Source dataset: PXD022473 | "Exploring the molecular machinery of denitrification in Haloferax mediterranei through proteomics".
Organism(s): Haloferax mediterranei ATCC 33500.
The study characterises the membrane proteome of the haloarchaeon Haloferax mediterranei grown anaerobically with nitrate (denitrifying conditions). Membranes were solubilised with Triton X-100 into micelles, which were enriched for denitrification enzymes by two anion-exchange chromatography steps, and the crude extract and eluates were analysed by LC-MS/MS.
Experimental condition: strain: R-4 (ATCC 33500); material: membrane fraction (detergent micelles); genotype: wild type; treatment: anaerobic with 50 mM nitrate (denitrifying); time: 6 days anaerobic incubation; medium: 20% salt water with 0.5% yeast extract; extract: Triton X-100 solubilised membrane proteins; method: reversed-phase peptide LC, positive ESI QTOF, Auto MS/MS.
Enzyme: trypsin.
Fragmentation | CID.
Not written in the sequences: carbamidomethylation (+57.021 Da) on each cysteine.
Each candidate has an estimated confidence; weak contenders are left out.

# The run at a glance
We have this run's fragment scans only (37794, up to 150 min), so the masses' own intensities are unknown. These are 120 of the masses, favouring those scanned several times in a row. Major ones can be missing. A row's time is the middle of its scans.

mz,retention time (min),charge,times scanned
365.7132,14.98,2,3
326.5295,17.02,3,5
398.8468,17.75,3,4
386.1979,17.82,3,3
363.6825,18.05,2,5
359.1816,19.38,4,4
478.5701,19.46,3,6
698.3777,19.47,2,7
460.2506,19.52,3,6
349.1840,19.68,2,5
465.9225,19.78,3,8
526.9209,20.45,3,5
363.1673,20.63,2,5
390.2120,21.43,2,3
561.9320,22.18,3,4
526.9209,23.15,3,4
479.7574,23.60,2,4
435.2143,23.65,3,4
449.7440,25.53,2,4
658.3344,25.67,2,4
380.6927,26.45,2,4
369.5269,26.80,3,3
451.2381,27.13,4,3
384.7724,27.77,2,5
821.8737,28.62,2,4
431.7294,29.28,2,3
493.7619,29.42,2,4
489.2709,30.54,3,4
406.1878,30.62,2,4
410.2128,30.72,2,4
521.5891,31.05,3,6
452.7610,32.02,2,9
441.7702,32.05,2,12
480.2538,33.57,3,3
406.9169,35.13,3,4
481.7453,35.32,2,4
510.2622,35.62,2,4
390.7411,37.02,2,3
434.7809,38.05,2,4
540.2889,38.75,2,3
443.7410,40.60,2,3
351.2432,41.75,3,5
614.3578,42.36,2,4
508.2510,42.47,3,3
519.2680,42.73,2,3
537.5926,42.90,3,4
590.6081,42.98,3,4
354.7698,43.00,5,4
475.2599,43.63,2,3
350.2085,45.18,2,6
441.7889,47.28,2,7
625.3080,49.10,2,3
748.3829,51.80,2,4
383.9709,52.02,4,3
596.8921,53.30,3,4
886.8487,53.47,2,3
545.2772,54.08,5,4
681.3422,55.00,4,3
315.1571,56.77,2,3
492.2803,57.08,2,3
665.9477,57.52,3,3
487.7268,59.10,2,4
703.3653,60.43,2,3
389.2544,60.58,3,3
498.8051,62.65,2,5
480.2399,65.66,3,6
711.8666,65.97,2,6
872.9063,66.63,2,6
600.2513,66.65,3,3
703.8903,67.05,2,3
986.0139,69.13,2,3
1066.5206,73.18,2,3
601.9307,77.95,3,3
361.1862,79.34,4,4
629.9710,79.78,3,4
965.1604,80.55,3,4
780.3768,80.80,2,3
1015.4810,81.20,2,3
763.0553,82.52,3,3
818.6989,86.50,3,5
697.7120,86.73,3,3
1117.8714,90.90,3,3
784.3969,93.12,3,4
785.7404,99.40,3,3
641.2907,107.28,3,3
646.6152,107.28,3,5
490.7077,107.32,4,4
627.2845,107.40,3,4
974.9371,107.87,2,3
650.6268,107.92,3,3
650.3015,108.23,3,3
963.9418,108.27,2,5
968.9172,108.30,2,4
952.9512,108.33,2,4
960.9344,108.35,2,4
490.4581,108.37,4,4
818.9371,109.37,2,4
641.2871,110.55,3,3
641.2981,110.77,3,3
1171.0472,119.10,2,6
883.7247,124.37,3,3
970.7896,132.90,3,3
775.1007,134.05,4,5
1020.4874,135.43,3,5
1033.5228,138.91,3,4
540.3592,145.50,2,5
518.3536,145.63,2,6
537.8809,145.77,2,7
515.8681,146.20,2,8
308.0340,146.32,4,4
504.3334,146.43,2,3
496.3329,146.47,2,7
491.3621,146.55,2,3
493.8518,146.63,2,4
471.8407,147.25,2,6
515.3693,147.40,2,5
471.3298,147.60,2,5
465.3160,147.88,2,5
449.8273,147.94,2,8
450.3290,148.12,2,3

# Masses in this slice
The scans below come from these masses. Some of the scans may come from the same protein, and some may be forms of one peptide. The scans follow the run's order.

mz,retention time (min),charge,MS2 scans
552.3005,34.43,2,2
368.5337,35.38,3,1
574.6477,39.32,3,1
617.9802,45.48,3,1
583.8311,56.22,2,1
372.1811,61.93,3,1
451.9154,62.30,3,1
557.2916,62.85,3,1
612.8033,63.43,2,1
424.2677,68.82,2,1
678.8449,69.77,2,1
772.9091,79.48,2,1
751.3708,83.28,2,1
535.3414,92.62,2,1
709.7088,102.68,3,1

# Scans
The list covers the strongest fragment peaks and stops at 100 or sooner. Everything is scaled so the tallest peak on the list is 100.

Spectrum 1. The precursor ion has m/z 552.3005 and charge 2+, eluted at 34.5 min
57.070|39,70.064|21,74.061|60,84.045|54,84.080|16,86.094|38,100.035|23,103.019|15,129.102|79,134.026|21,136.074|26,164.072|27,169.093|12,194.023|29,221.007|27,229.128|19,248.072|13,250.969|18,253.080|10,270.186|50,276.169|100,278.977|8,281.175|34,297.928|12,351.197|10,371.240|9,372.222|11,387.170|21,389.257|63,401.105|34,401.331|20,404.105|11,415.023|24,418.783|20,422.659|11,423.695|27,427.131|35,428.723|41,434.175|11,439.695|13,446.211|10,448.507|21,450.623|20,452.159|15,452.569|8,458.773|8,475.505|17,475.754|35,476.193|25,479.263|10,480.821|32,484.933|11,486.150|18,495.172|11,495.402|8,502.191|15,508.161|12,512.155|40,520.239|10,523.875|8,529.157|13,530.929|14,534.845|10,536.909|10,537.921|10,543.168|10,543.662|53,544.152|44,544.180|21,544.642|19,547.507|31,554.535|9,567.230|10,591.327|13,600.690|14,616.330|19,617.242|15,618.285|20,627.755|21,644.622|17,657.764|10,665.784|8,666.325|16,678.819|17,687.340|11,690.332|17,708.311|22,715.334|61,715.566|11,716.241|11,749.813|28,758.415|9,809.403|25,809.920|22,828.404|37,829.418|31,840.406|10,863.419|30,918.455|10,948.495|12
Ranking: {"FKIPNEEAR": "80%"}
Identified fragments: 618.285 is y5, 715.334 is y6, 276.169 is b2, 389.257 is b3, 229.128 is y2-NH3, 371.240 is b3-H2O, 372.222 is b3-NH3, 70.064 is P immonium, 84.045 is E-H2O immonium, 84.080 is K-NH3 immonium, 86.094 is L/I immonium

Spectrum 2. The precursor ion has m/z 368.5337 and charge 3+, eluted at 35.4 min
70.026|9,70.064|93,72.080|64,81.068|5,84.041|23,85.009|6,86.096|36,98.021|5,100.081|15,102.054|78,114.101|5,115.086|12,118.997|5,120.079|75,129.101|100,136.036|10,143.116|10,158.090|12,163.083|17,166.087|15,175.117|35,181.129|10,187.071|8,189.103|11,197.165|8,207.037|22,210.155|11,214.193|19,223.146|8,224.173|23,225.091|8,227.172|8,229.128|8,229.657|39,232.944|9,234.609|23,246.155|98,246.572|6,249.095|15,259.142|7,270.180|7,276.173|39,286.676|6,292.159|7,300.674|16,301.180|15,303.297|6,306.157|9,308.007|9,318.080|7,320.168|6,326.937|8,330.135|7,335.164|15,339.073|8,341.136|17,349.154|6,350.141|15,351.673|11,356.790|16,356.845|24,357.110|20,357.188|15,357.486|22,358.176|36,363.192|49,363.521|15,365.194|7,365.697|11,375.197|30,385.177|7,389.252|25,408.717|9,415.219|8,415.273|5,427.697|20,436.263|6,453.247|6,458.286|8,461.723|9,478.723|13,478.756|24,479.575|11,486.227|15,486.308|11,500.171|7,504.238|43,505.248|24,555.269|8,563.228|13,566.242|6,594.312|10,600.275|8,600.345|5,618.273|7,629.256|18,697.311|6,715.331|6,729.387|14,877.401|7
Ranking: {"FKIPNEEAR": "99%"}
Identified fragments: 175.117 is y1, 246.155 is y2, 375.197 is y3, 504.238 is y4, 618.273 is y5, 715.331 is y6, 358.176 is y6++, 478.756 is y8++, 276.173 is b2, 389.252 is b3, 486.308 is b4, 600.345 is b5, 300.674 is b5++, 729.387 is b6, 365.194 is b6++, 158.090 is y1-NH3, 229.128 is y2-NH3, 357.188 is y3-H2O, 486.227 is y4-H2O, 600.275 is y5-H2O, 697.311 is y6-H2O, 259.142 is b2-NH3, 292.159 is b5-NH3++, 70.064 is P immonium, 86.096 is L/I immonium, 102.054 is E immonium, 120.079 is F immonium

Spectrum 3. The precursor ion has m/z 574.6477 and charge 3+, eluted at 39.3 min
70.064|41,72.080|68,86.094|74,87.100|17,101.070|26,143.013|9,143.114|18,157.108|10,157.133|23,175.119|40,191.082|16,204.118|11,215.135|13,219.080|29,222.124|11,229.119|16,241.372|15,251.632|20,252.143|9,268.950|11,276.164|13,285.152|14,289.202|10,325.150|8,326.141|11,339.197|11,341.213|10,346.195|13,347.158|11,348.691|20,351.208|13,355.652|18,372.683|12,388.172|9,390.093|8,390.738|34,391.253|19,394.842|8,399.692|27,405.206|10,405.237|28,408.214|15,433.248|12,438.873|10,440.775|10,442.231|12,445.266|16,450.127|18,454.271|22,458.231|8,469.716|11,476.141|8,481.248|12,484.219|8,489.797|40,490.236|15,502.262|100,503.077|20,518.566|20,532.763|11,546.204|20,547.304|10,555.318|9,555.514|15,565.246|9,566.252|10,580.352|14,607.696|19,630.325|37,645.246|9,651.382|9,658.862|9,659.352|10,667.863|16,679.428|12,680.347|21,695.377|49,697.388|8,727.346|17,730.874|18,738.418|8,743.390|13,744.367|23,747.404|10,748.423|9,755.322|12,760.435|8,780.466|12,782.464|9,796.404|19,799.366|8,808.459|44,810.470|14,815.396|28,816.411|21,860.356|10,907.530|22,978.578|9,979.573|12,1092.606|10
Ranking: {"IDGRPVGIVANQPTER": "99%"}
Identified fragments: 175.119 is y1, 405.206 is y3, 502.262 is y4, 251.632 is y4++, 630.325 is y5, 744.367 is y6, 372.683 is y6++, 815.396 is y7, 747.404 is y14++, 229.119 is b2, 442.231 is b4, 695.377 is b7, 808.459 is b8, 907.530 is b9, 454.271 is b9++, 978.578 is b10, 489.797 is b10++, 1092.606 is b11, 659.352 is b13++, 157.108 is y1-H2O, 727.346 is y6-NH3, 399.692 is y7-NH3++, 738.418 is y14-H2O++, 796.404 is y15-NH3++, 339.197 is b7-H2O++, 445.266 is b9-H2O++, 780.466 is a8, 285.152 is internal VAN, 70.064 is P immonium, 72.080 is V immonium, 86.094 is L/I immonium, 101.070 is Q immonium

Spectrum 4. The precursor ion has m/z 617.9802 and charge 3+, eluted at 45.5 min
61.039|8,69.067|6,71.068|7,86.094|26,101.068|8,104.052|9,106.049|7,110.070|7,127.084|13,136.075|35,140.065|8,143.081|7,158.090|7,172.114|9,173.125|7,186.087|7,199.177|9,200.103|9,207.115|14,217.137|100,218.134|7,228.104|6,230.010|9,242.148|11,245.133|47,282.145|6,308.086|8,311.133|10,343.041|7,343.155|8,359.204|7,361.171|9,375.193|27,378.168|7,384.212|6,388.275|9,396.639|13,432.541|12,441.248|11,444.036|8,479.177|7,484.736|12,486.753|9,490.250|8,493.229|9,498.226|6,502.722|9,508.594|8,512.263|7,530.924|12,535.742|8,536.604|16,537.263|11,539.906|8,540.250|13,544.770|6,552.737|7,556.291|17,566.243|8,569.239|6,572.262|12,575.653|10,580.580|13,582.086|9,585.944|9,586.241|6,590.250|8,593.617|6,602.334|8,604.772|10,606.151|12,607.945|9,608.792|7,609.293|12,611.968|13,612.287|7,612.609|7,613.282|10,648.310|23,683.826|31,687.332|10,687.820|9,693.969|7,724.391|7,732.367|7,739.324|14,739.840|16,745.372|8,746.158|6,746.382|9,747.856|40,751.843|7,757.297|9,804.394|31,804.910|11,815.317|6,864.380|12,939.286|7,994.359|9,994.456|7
Ranking: {"MLIQAANAANHVQDAER": "90%"}
Identified fragments: 375.193 is y3, 484.736 is y8++, 648.310 is y12++, 683.826 is y13++, 747.856 is y14++, 804.394 is y15++, 536.604 is y15+++, 245.133 is b2, 158.090 is y1-NH3, 724.391 is b7-H2O, 217.137 is a2, 611.968 is precursor-H2O+++, 86.094 is L/I immonium, 104.052 is M immonium, 110.070 is H immonium

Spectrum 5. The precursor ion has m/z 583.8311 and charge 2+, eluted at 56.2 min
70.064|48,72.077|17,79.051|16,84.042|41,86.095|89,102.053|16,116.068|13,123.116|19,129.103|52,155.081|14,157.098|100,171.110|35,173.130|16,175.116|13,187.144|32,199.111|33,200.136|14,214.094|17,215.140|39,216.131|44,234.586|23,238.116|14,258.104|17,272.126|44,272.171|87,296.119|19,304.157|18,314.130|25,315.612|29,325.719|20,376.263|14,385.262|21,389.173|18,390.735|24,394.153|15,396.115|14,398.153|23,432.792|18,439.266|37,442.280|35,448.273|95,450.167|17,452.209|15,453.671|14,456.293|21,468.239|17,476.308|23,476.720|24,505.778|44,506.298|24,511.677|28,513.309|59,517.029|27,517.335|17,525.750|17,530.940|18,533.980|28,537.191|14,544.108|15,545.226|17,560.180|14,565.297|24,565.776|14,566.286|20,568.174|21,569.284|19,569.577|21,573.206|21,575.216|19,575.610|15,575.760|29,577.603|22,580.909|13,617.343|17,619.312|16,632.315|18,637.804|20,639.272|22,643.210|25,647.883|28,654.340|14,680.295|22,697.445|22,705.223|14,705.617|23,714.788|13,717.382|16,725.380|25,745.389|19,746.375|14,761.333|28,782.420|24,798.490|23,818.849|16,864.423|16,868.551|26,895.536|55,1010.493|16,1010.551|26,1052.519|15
Ranking: {"GVDPTLAAGIPR": "99%"}
Identified fragments: 175.116 is y1, 272.171 is y2, 385.262 is y3, 442.280 is y4, 513.309 is y5, 697.445 is y7, 798.490 is y8, 895.536 is y9, 448.273 is y9++, 1010.551 is y10, 505.778 is y10++, 157.098 is b2, 272.126 is b3, 654.340 is b7, 725.380 is b8, 390.735 is y8-H2O++, 439.266 is y9-H2O++, 452.209 is b5-H2O, 565.297 is b6-H2O, 129.103 is a2, 70.064 is P immonium, 86.095 is L/I immonium

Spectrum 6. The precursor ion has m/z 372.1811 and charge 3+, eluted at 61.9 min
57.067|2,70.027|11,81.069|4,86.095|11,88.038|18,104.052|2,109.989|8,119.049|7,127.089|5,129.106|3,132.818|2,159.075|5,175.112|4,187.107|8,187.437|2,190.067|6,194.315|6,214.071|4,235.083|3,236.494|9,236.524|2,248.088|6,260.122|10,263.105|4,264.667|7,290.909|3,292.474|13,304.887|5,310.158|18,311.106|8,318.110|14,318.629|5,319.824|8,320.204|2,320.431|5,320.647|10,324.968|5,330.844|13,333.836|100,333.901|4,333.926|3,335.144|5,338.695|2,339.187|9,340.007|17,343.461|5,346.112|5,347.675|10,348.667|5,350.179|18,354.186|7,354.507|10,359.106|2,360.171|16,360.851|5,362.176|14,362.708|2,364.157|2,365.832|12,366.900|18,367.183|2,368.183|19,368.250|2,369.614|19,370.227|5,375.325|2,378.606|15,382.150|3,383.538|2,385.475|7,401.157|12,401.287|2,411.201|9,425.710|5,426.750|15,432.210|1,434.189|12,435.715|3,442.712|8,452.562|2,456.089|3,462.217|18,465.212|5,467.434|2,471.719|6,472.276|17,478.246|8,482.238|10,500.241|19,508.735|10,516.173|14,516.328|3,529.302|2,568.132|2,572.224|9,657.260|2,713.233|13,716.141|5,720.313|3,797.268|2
Ranking: no reliable match

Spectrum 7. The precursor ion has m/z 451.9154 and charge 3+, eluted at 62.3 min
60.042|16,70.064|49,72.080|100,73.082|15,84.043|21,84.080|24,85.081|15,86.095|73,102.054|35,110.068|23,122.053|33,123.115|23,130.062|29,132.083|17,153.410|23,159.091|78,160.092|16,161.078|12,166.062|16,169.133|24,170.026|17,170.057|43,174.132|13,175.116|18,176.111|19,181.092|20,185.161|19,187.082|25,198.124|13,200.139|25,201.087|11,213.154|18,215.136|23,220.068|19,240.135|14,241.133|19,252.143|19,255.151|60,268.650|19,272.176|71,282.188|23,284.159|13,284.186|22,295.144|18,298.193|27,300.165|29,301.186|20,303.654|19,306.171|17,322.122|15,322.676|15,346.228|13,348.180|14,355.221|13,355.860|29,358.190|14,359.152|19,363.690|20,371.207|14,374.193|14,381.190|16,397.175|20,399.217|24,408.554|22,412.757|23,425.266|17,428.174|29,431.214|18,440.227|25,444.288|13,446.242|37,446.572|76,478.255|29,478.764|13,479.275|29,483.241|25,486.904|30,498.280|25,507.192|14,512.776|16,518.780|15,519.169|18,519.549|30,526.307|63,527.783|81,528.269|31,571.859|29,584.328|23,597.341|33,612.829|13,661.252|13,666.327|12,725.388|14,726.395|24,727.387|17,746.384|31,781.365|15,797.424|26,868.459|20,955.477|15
Ranking: {"WIVSAAEATLHR": "99%"}
Identified fragments: 175.116 is y1, 425.266 is y3, 526.307 is y4, 597.341 is y5, 726.395 is y6, 797.424 is y7, 399.217 is y7++, 868.459 is y8, 955.477 is y9, 478.255 is y9++, 527.783 is y10++, 584.328 is y11++, 300.165 is b2, 518.780 is y10-H2O++, 272.176 is a2, 446.242 is precursor-NH3+++, 359.152 is internal SAAE, 72.080 is V immonium, 84.043 is E-H2O immonium, 86.095 is L/I immonium, 102.054 is E immonium, 159.091 is W immonium, 73.082 is V immonium isotope, 160.092 is W immonium isotope

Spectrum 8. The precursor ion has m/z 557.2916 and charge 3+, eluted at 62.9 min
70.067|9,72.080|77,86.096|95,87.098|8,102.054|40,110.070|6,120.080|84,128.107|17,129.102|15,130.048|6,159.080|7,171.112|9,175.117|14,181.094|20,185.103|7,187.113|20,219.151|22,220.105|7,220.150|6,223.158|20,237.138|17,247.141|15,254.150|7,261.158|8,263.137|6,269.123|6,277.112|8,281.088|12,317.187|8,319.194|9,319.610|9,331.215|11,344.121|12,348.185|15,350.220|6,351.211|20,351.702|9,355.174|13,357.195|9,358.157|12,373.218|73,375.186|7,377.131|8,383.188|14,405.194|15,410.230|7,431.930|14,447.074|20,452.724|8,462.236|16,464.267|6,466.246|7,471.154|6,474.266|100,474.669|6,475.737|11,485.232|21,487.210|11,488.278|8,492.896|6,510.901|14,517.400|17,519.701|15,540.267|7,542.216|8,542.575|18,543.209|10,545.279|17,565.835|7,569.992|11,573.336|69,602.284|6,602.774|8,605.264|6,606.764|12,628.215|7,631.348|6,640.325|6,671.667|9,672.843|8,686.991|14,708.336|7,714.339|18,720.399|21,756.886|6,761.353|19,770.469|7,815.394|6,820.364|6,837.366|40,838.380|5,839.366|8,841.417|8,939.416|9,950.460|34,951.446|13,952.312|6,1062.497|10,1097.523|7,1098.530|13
Ranking: {"VHLGGEDELFVTPTR": "99%"}
Identified fragments: 175.117 is y1, 373.218 is y3, 187.113 is y3++, 474.266 is y4, 573.336 is y5, 720.399 is y6, 237.138 is b2, 350.220 is b3, 464.267 is b5, 708.336 is b7, 837.366 is b8, 950.460 is b9, 475.737 is b9++, 1097.523 is b10, 351.702 is y6-H2O++, 540.267 is b10-H2O++, 640.325 is b12-H2O++, 171.112 is internal LG, 261.158 is internal LF, 70.067 is P immonium, 72.080 is V immonium, 86.096 is L/I immonium, 102.054 is E immonium, 110.070 is H immonium, 120.080 is F immonium

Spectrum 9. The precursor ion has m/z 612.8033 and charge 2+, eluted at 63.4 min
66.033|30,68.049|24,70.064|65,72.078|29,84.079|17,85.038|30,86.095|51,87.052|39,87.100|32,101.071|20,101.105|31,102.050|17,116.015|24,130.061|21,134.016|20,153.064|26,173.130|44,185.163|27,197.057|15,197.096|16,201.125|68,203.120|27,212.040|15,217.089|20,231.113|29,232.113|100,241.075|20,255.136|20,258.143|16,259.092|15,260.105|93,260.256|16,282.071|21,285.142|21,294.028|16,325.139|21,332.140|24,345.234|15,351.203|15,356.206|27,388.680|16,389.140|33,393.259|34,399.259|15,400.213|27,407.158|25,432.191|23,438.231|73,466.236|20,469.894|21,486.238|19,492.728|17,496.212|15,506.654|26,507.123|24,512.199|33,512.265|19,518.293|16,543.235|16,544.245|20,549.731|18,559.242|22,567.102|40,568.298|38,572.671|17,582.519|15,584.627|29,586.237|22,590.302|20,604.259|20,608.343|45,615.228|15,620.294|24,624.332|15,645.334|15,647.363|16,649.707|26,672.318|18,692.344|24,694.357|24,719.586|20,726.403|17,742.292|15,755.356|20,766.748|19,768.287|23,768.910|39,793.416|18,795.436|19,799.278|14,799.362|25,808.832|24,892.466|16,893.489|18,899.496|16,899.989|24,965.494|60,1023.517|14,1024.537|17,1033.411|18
Ranking: {"CVEDLGLSGFK": "90%"}
Identified fragments: 351.203 is y3, 438.231 is y4, 608.343 is y6, 965.494 is y9, 260.105 is b2, 232.113 is a2, 72.078 is V immonium, 86.095 is L/I immonium

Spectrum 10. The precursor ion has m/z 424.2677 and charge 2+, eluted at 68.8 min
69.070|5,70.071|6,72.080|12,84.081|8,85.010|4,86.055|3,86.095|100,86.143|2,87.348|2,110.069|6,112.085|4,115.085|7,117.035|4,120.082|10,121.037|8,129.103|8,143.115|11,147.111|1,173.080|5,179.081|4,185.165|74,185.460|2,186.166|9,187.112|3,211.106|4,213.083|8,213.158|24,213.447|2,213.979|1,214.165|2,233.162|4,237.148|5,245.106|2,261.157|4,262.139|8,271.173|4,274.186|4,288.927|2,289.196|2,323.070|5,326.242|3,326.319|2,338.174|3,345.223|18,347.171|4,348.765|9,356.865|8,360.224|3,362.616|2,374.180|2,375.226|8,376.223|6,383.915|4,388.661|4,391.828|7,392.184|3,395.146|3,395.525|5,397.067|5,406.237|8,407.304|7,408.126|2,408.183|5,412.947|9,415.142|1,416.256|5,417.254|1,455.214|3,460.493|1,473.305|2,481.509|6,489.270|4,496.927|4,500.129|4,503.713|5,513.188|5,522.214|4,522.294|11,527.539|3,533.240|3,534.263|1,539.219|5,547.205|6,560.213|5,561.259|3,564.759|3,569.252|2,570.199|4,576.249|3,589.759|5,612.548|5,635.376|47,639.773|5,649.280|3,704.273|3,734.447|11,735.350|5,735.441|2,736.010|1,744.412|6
Ranking: {"IVLFLDK": "99%"}
Identified fragments: 147.111 is y1, 262.139 is y2, 375.226 is y3, 522.294 is y4, 635.376 is y5, 734.447 is y6, 213.158 is b2, 326.242 is b3, 473.305 is b4, 129.103 is y1-H2O, 185.165 is a2, 360.224 is internal VLF, 489.270 is internal LFLD, 72.080 is V immonium, 84.081 is K-NH3 immonium, 86.095 is L/I immonium, 120.082 is F immonium

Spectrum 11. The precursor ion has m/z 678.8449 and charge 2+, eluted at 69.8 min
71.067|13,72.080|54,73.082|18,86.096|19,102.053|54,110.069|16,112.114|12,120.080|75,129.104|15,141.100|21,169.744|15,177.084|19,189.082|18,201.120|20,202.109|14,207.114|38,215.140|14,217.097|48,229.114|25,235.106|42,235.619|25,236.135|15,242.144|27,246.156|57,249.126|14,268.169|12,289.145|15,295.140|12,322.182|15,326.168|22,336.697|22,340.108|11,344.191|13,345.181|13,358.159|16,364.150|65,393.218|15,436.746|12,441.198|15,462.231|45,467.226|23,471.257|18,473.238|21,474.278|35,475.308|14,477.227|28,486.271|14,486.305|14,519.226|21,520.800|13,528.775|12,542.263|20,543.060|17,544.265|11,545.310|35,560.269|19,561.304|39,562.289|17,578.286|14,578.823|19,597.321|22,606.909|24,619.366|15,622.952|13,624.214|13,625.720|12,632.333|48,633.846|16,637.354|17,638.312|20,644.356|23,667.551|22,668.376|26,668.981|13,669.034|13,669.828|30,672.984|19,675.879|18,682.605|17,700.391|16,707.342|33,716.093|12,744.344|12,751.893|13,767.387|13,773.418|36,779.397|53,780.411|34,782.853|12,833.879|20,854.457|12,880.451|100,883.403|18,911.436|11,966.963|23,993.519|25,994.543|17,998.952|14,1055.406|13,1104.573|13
Ranking: {"FSELTFAVTDAR": "99%"}
Identified fragments: 246.156 is y2, 462.231 is y4, 561.304 is y5, 632.333 is y6, 779.397 is y7, 880.451 is y8, 993.519 is y9, 235.106 is b2, 364.150 is b3, 477.227 is b4, 578.286 is b5, 544.265 is y5-NH3, 1104.573 is y10-H2O, 217.097 is b2-H2O, 560.269 is b5-H2O, 707.342 is b6-H2O, 207.114 is a2, 669.828 is precursor-H2O++, 72.080 is V immonium, 86.096 is L/I immonium, 102.053 is E immonium, 120.080 is F immonium

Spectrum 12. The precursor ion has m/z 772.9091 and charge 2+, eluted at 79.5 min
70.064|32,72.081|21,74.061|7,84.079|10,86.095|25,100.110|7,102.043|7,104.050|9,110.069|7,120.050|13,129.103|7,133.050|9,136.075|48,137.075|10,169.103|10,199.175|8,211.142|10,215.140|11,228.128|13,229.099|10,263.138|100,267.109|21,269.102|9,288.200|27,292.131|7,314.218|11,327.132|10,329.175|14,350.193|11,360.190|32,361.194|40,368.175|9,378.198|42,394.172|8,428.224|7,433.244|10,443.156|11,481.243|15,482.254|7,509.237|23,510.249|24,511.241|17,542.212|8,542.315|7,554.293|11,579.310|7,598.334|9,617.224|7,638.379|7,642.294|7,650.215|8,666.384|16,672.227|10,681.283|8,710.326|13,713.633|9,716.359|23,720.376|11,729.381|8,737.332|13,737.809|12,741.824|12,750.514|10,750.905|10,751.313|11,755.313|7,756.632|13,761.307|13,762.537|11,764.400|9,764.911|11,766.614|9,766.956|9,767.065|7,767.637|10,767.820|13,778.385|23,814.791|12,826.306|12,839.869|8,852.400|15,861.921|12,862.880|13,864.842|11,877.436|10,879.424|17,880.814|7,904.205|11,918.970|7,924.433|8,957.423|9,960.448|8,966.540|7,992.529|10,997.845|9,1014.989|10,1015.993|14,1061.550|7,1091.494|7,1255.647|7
Ranking: {"LPGDGLLTGAAAFEGR": "90%"}
Identified fragments: 778.385 is y8, 879.424 is y9, 992.529 is y10, 716.359 is y15++, 211.142 is b2, 666.384 is b7, 966.540 is b11, 764.400 is precursor-NH3++, 70.064 is P immonium, 74.061 is T immonium, 86.095 is L/I immonium

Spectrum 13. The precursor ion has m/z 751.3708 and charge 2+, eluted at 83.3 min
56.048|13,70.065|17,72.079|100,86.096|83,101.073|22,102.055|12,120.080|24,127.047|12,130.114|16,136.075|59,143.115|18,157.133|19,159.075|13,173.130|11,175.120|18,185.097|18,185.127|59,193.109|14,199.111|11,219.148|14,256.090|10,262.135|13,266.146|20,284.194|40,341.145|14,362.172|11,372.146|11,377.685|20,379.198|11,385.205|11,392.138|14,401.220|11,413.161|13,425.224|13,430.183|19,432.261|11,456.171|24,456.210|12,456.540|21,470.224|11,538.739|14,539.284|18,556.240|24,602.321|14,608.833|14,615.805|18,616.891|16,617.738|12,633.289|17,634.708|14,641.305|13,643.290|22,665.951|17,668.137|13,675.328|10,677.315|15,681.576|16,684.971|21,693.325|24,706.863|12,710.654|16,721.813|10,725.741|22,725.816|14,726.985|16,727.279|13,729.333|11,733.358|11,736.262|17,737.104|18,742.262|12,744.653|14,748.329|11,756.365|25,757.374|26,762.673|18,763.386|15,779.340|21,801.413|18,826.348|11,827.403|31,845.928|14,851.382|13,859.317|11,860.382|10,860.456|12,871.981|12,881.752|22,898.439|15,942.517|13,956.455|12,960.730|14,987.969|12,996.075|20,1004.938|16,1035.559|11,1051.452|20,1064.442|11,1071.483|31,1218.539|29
Ranking: {"IAVFDEALSMSYR": "99%"}
Identified fragments: 175.120 is y1, 643.290 is y5, 756.365 is y6, 827.403 is y7, 956.455 is y8, 1071.483 is y9, 1218.539 is y10, 185.127 is b2, 284.194 is b3, 675.328 is b6, 157.133 is a2, 362.172 is internal VFD, 72.079 is V immonium, 86.096 is L/I immonium, 102.055 is E immonium, 120.080 is F immonium, 136.075 is Y immonium

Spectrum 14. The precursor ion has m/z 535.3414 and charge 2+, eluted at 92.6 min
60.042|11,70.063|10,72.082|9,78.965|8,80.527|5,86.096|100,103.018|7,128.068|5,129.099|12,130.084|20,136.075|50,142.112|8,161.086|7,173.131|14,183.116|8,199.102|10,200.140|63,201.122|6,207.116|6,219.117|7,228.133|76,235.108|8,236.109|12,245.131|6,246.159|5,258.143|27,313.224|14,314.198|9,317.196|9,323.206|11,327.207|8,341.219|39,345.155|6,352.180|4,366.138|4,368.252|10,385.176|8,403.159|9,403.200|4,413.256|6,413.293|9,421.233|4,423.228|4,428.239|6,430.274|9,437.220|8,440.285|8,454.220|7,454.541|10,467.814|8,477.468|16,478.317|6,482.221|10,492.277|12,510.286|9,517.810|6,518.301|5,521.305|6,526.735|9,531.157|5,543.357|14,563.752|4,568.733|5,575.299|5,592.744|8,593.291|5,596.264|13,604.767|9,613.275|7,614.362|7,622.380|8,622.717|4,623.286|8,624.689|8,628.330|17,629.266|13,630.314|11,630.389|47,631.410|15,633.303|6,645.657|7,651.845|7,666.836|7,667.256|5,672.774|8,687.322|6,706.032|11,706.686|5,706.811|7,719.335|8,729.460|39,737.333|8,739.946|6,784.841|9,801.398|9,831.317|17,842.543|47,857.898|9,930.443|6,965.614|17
Ranking: {"NLLVSLLAAR": "99%"}
Identified fragments: 246.159 is y2, 317.196 is y3, 430.274 is y4, 543.357 is y5, 630.389 is y6, 729.460 is y7, 842.543 is y8, 478.317 is y9++, 228.133 is b2, 341.219 is b3, 440.285 is b4, 413.256 is y4-NH3, 323.206 is b3-H2O, 510.286 is b5-NH3, 622.380 is b6-H2O, 200.140 is a2, 313.224 is a3, 201.122 is internal SL, 72.082 is V immonium, 86.096 is L/I immonium

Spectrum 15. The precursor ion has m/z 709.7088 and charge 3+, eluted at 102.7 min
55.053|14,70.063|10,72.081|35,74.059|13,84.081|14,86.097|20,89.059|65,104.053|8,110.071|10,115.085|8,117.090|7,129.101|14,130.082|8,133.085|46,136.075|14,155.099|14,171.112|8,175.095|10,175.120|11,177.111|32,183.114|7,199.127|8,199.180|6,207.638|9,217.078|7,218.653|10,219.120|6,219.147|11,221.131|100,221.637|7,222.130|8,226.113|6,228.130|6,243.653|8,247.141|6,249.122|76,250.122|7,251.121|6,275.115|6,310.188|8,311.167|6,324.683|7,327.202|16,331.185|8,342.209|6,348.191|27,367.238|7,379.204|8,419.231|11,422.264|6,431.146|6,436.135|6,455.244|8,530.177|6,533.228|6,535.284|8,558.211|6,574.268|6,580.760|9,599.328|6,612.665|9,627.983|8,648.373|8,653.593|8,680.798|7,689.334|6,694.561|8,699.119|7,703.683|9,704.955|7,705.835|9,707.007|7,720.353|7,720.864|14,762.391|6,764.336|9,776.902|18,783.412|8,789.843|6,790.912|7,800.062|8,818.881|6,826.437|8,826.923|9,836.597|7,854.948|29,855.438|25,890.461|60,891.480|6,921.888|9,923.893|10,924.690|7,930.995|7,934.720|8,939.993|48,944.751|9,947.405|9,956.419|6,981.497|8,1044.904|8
Ranking: {"TFVAGVLTEVEHVNDEVLR": "90%"}
Identified fragments: 175.120 is y1, 981.497 is y8, 720.353 is y12++, 776.902 is y13++, 826.437 is y14++, 854.948 is y15++, 890.461 is y16++, 939.993 is y17++, 249.122 is b2, 348.191 is b3, 419.231 is b4, 930.995 is y17-H2O++, 221.131 is a2, 327.202 is internal VAGV, 72.081 is V immonium, 74.059 is T immonium, 86.097 is L/I immonium, 110.071 is H immonium

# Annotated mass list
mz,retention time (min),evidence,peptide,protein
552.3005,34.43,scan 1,FKIPNEEAR (uncertain),"DUF7115 domain-containing protein (I3R7K4), if the peptide is right"
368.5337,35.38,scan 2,FKIPNEEAR,DUF7115 domain-containing protein (I3R7K4)
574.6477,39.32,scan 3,IDGRPVGIVANQPTER,Acyl-CoA carboxylase subunit beta (I3R4R0)
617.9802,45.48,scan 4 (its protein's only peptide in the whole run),MLIQAANAANHVQDAER,pdhD (rests on one peptide)
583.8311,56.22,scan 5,GVDPTLAAGIPR,Rpa-associated protein (I3R4G4)
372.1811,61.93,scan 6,not assigned,-
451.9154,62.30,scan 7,WIVSAAEATLHR,Rpa-associated protein (I3R4G4)
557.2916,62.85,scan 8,VHLGGEDELFVTPTR,DUF7115 domain-containing protein (I3R7K4)
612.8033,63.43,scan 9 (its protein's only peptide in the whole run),CVEDLGLSGFK,Amidohydrolase (I3RB92) (rests on one peptide)
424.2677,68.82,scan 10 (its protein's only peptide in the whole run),IVLFLDK,MarR family transcriptional regulator (I3R995) (rests on one peptide)
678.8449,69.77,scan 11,FSELTFAVTDAR,DUF7115 domain-containing protein (I3R7K4)
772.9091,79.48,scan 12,LPGDGLLTGAAAFEGR,Acyl-CoA carboxylase subunit beta (I3R4R0)
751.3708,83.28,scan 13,IAVFDEALSMSYR,Rpa-associated protein (I3R4G4)
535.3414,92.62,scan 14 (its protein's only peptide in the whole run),NLLVSLLAAR,trkA (rests on one peptide)
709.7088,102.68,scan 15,TFVAGVLTEVEHVNDEVLR,Rpa-associated protein (I3R4G4)

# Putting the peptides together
- Scans 2, 8 and 11: 3 peptides of DUF7115 domain-containing protein (HFX_2532, I3R7K4). These scans cover residues 20-34, 119-130 and 177-185 of its 352 residues. Scan 1 may belong here too.
- Scans 3 and 12: 2 peptides of Acyl-CoA carboxylase subunit beta (HFX_1513, I3R4R0). These scans cover residues 134-149 and 381-396 of its 582 residues.
- Scans 5, 7, 13 and 15: 4 peptides of Rpa-associated protein (HFX_1414, I3R4G4). These scans cover residues 51-69, 140-164 and 176-187 of its 629 residues.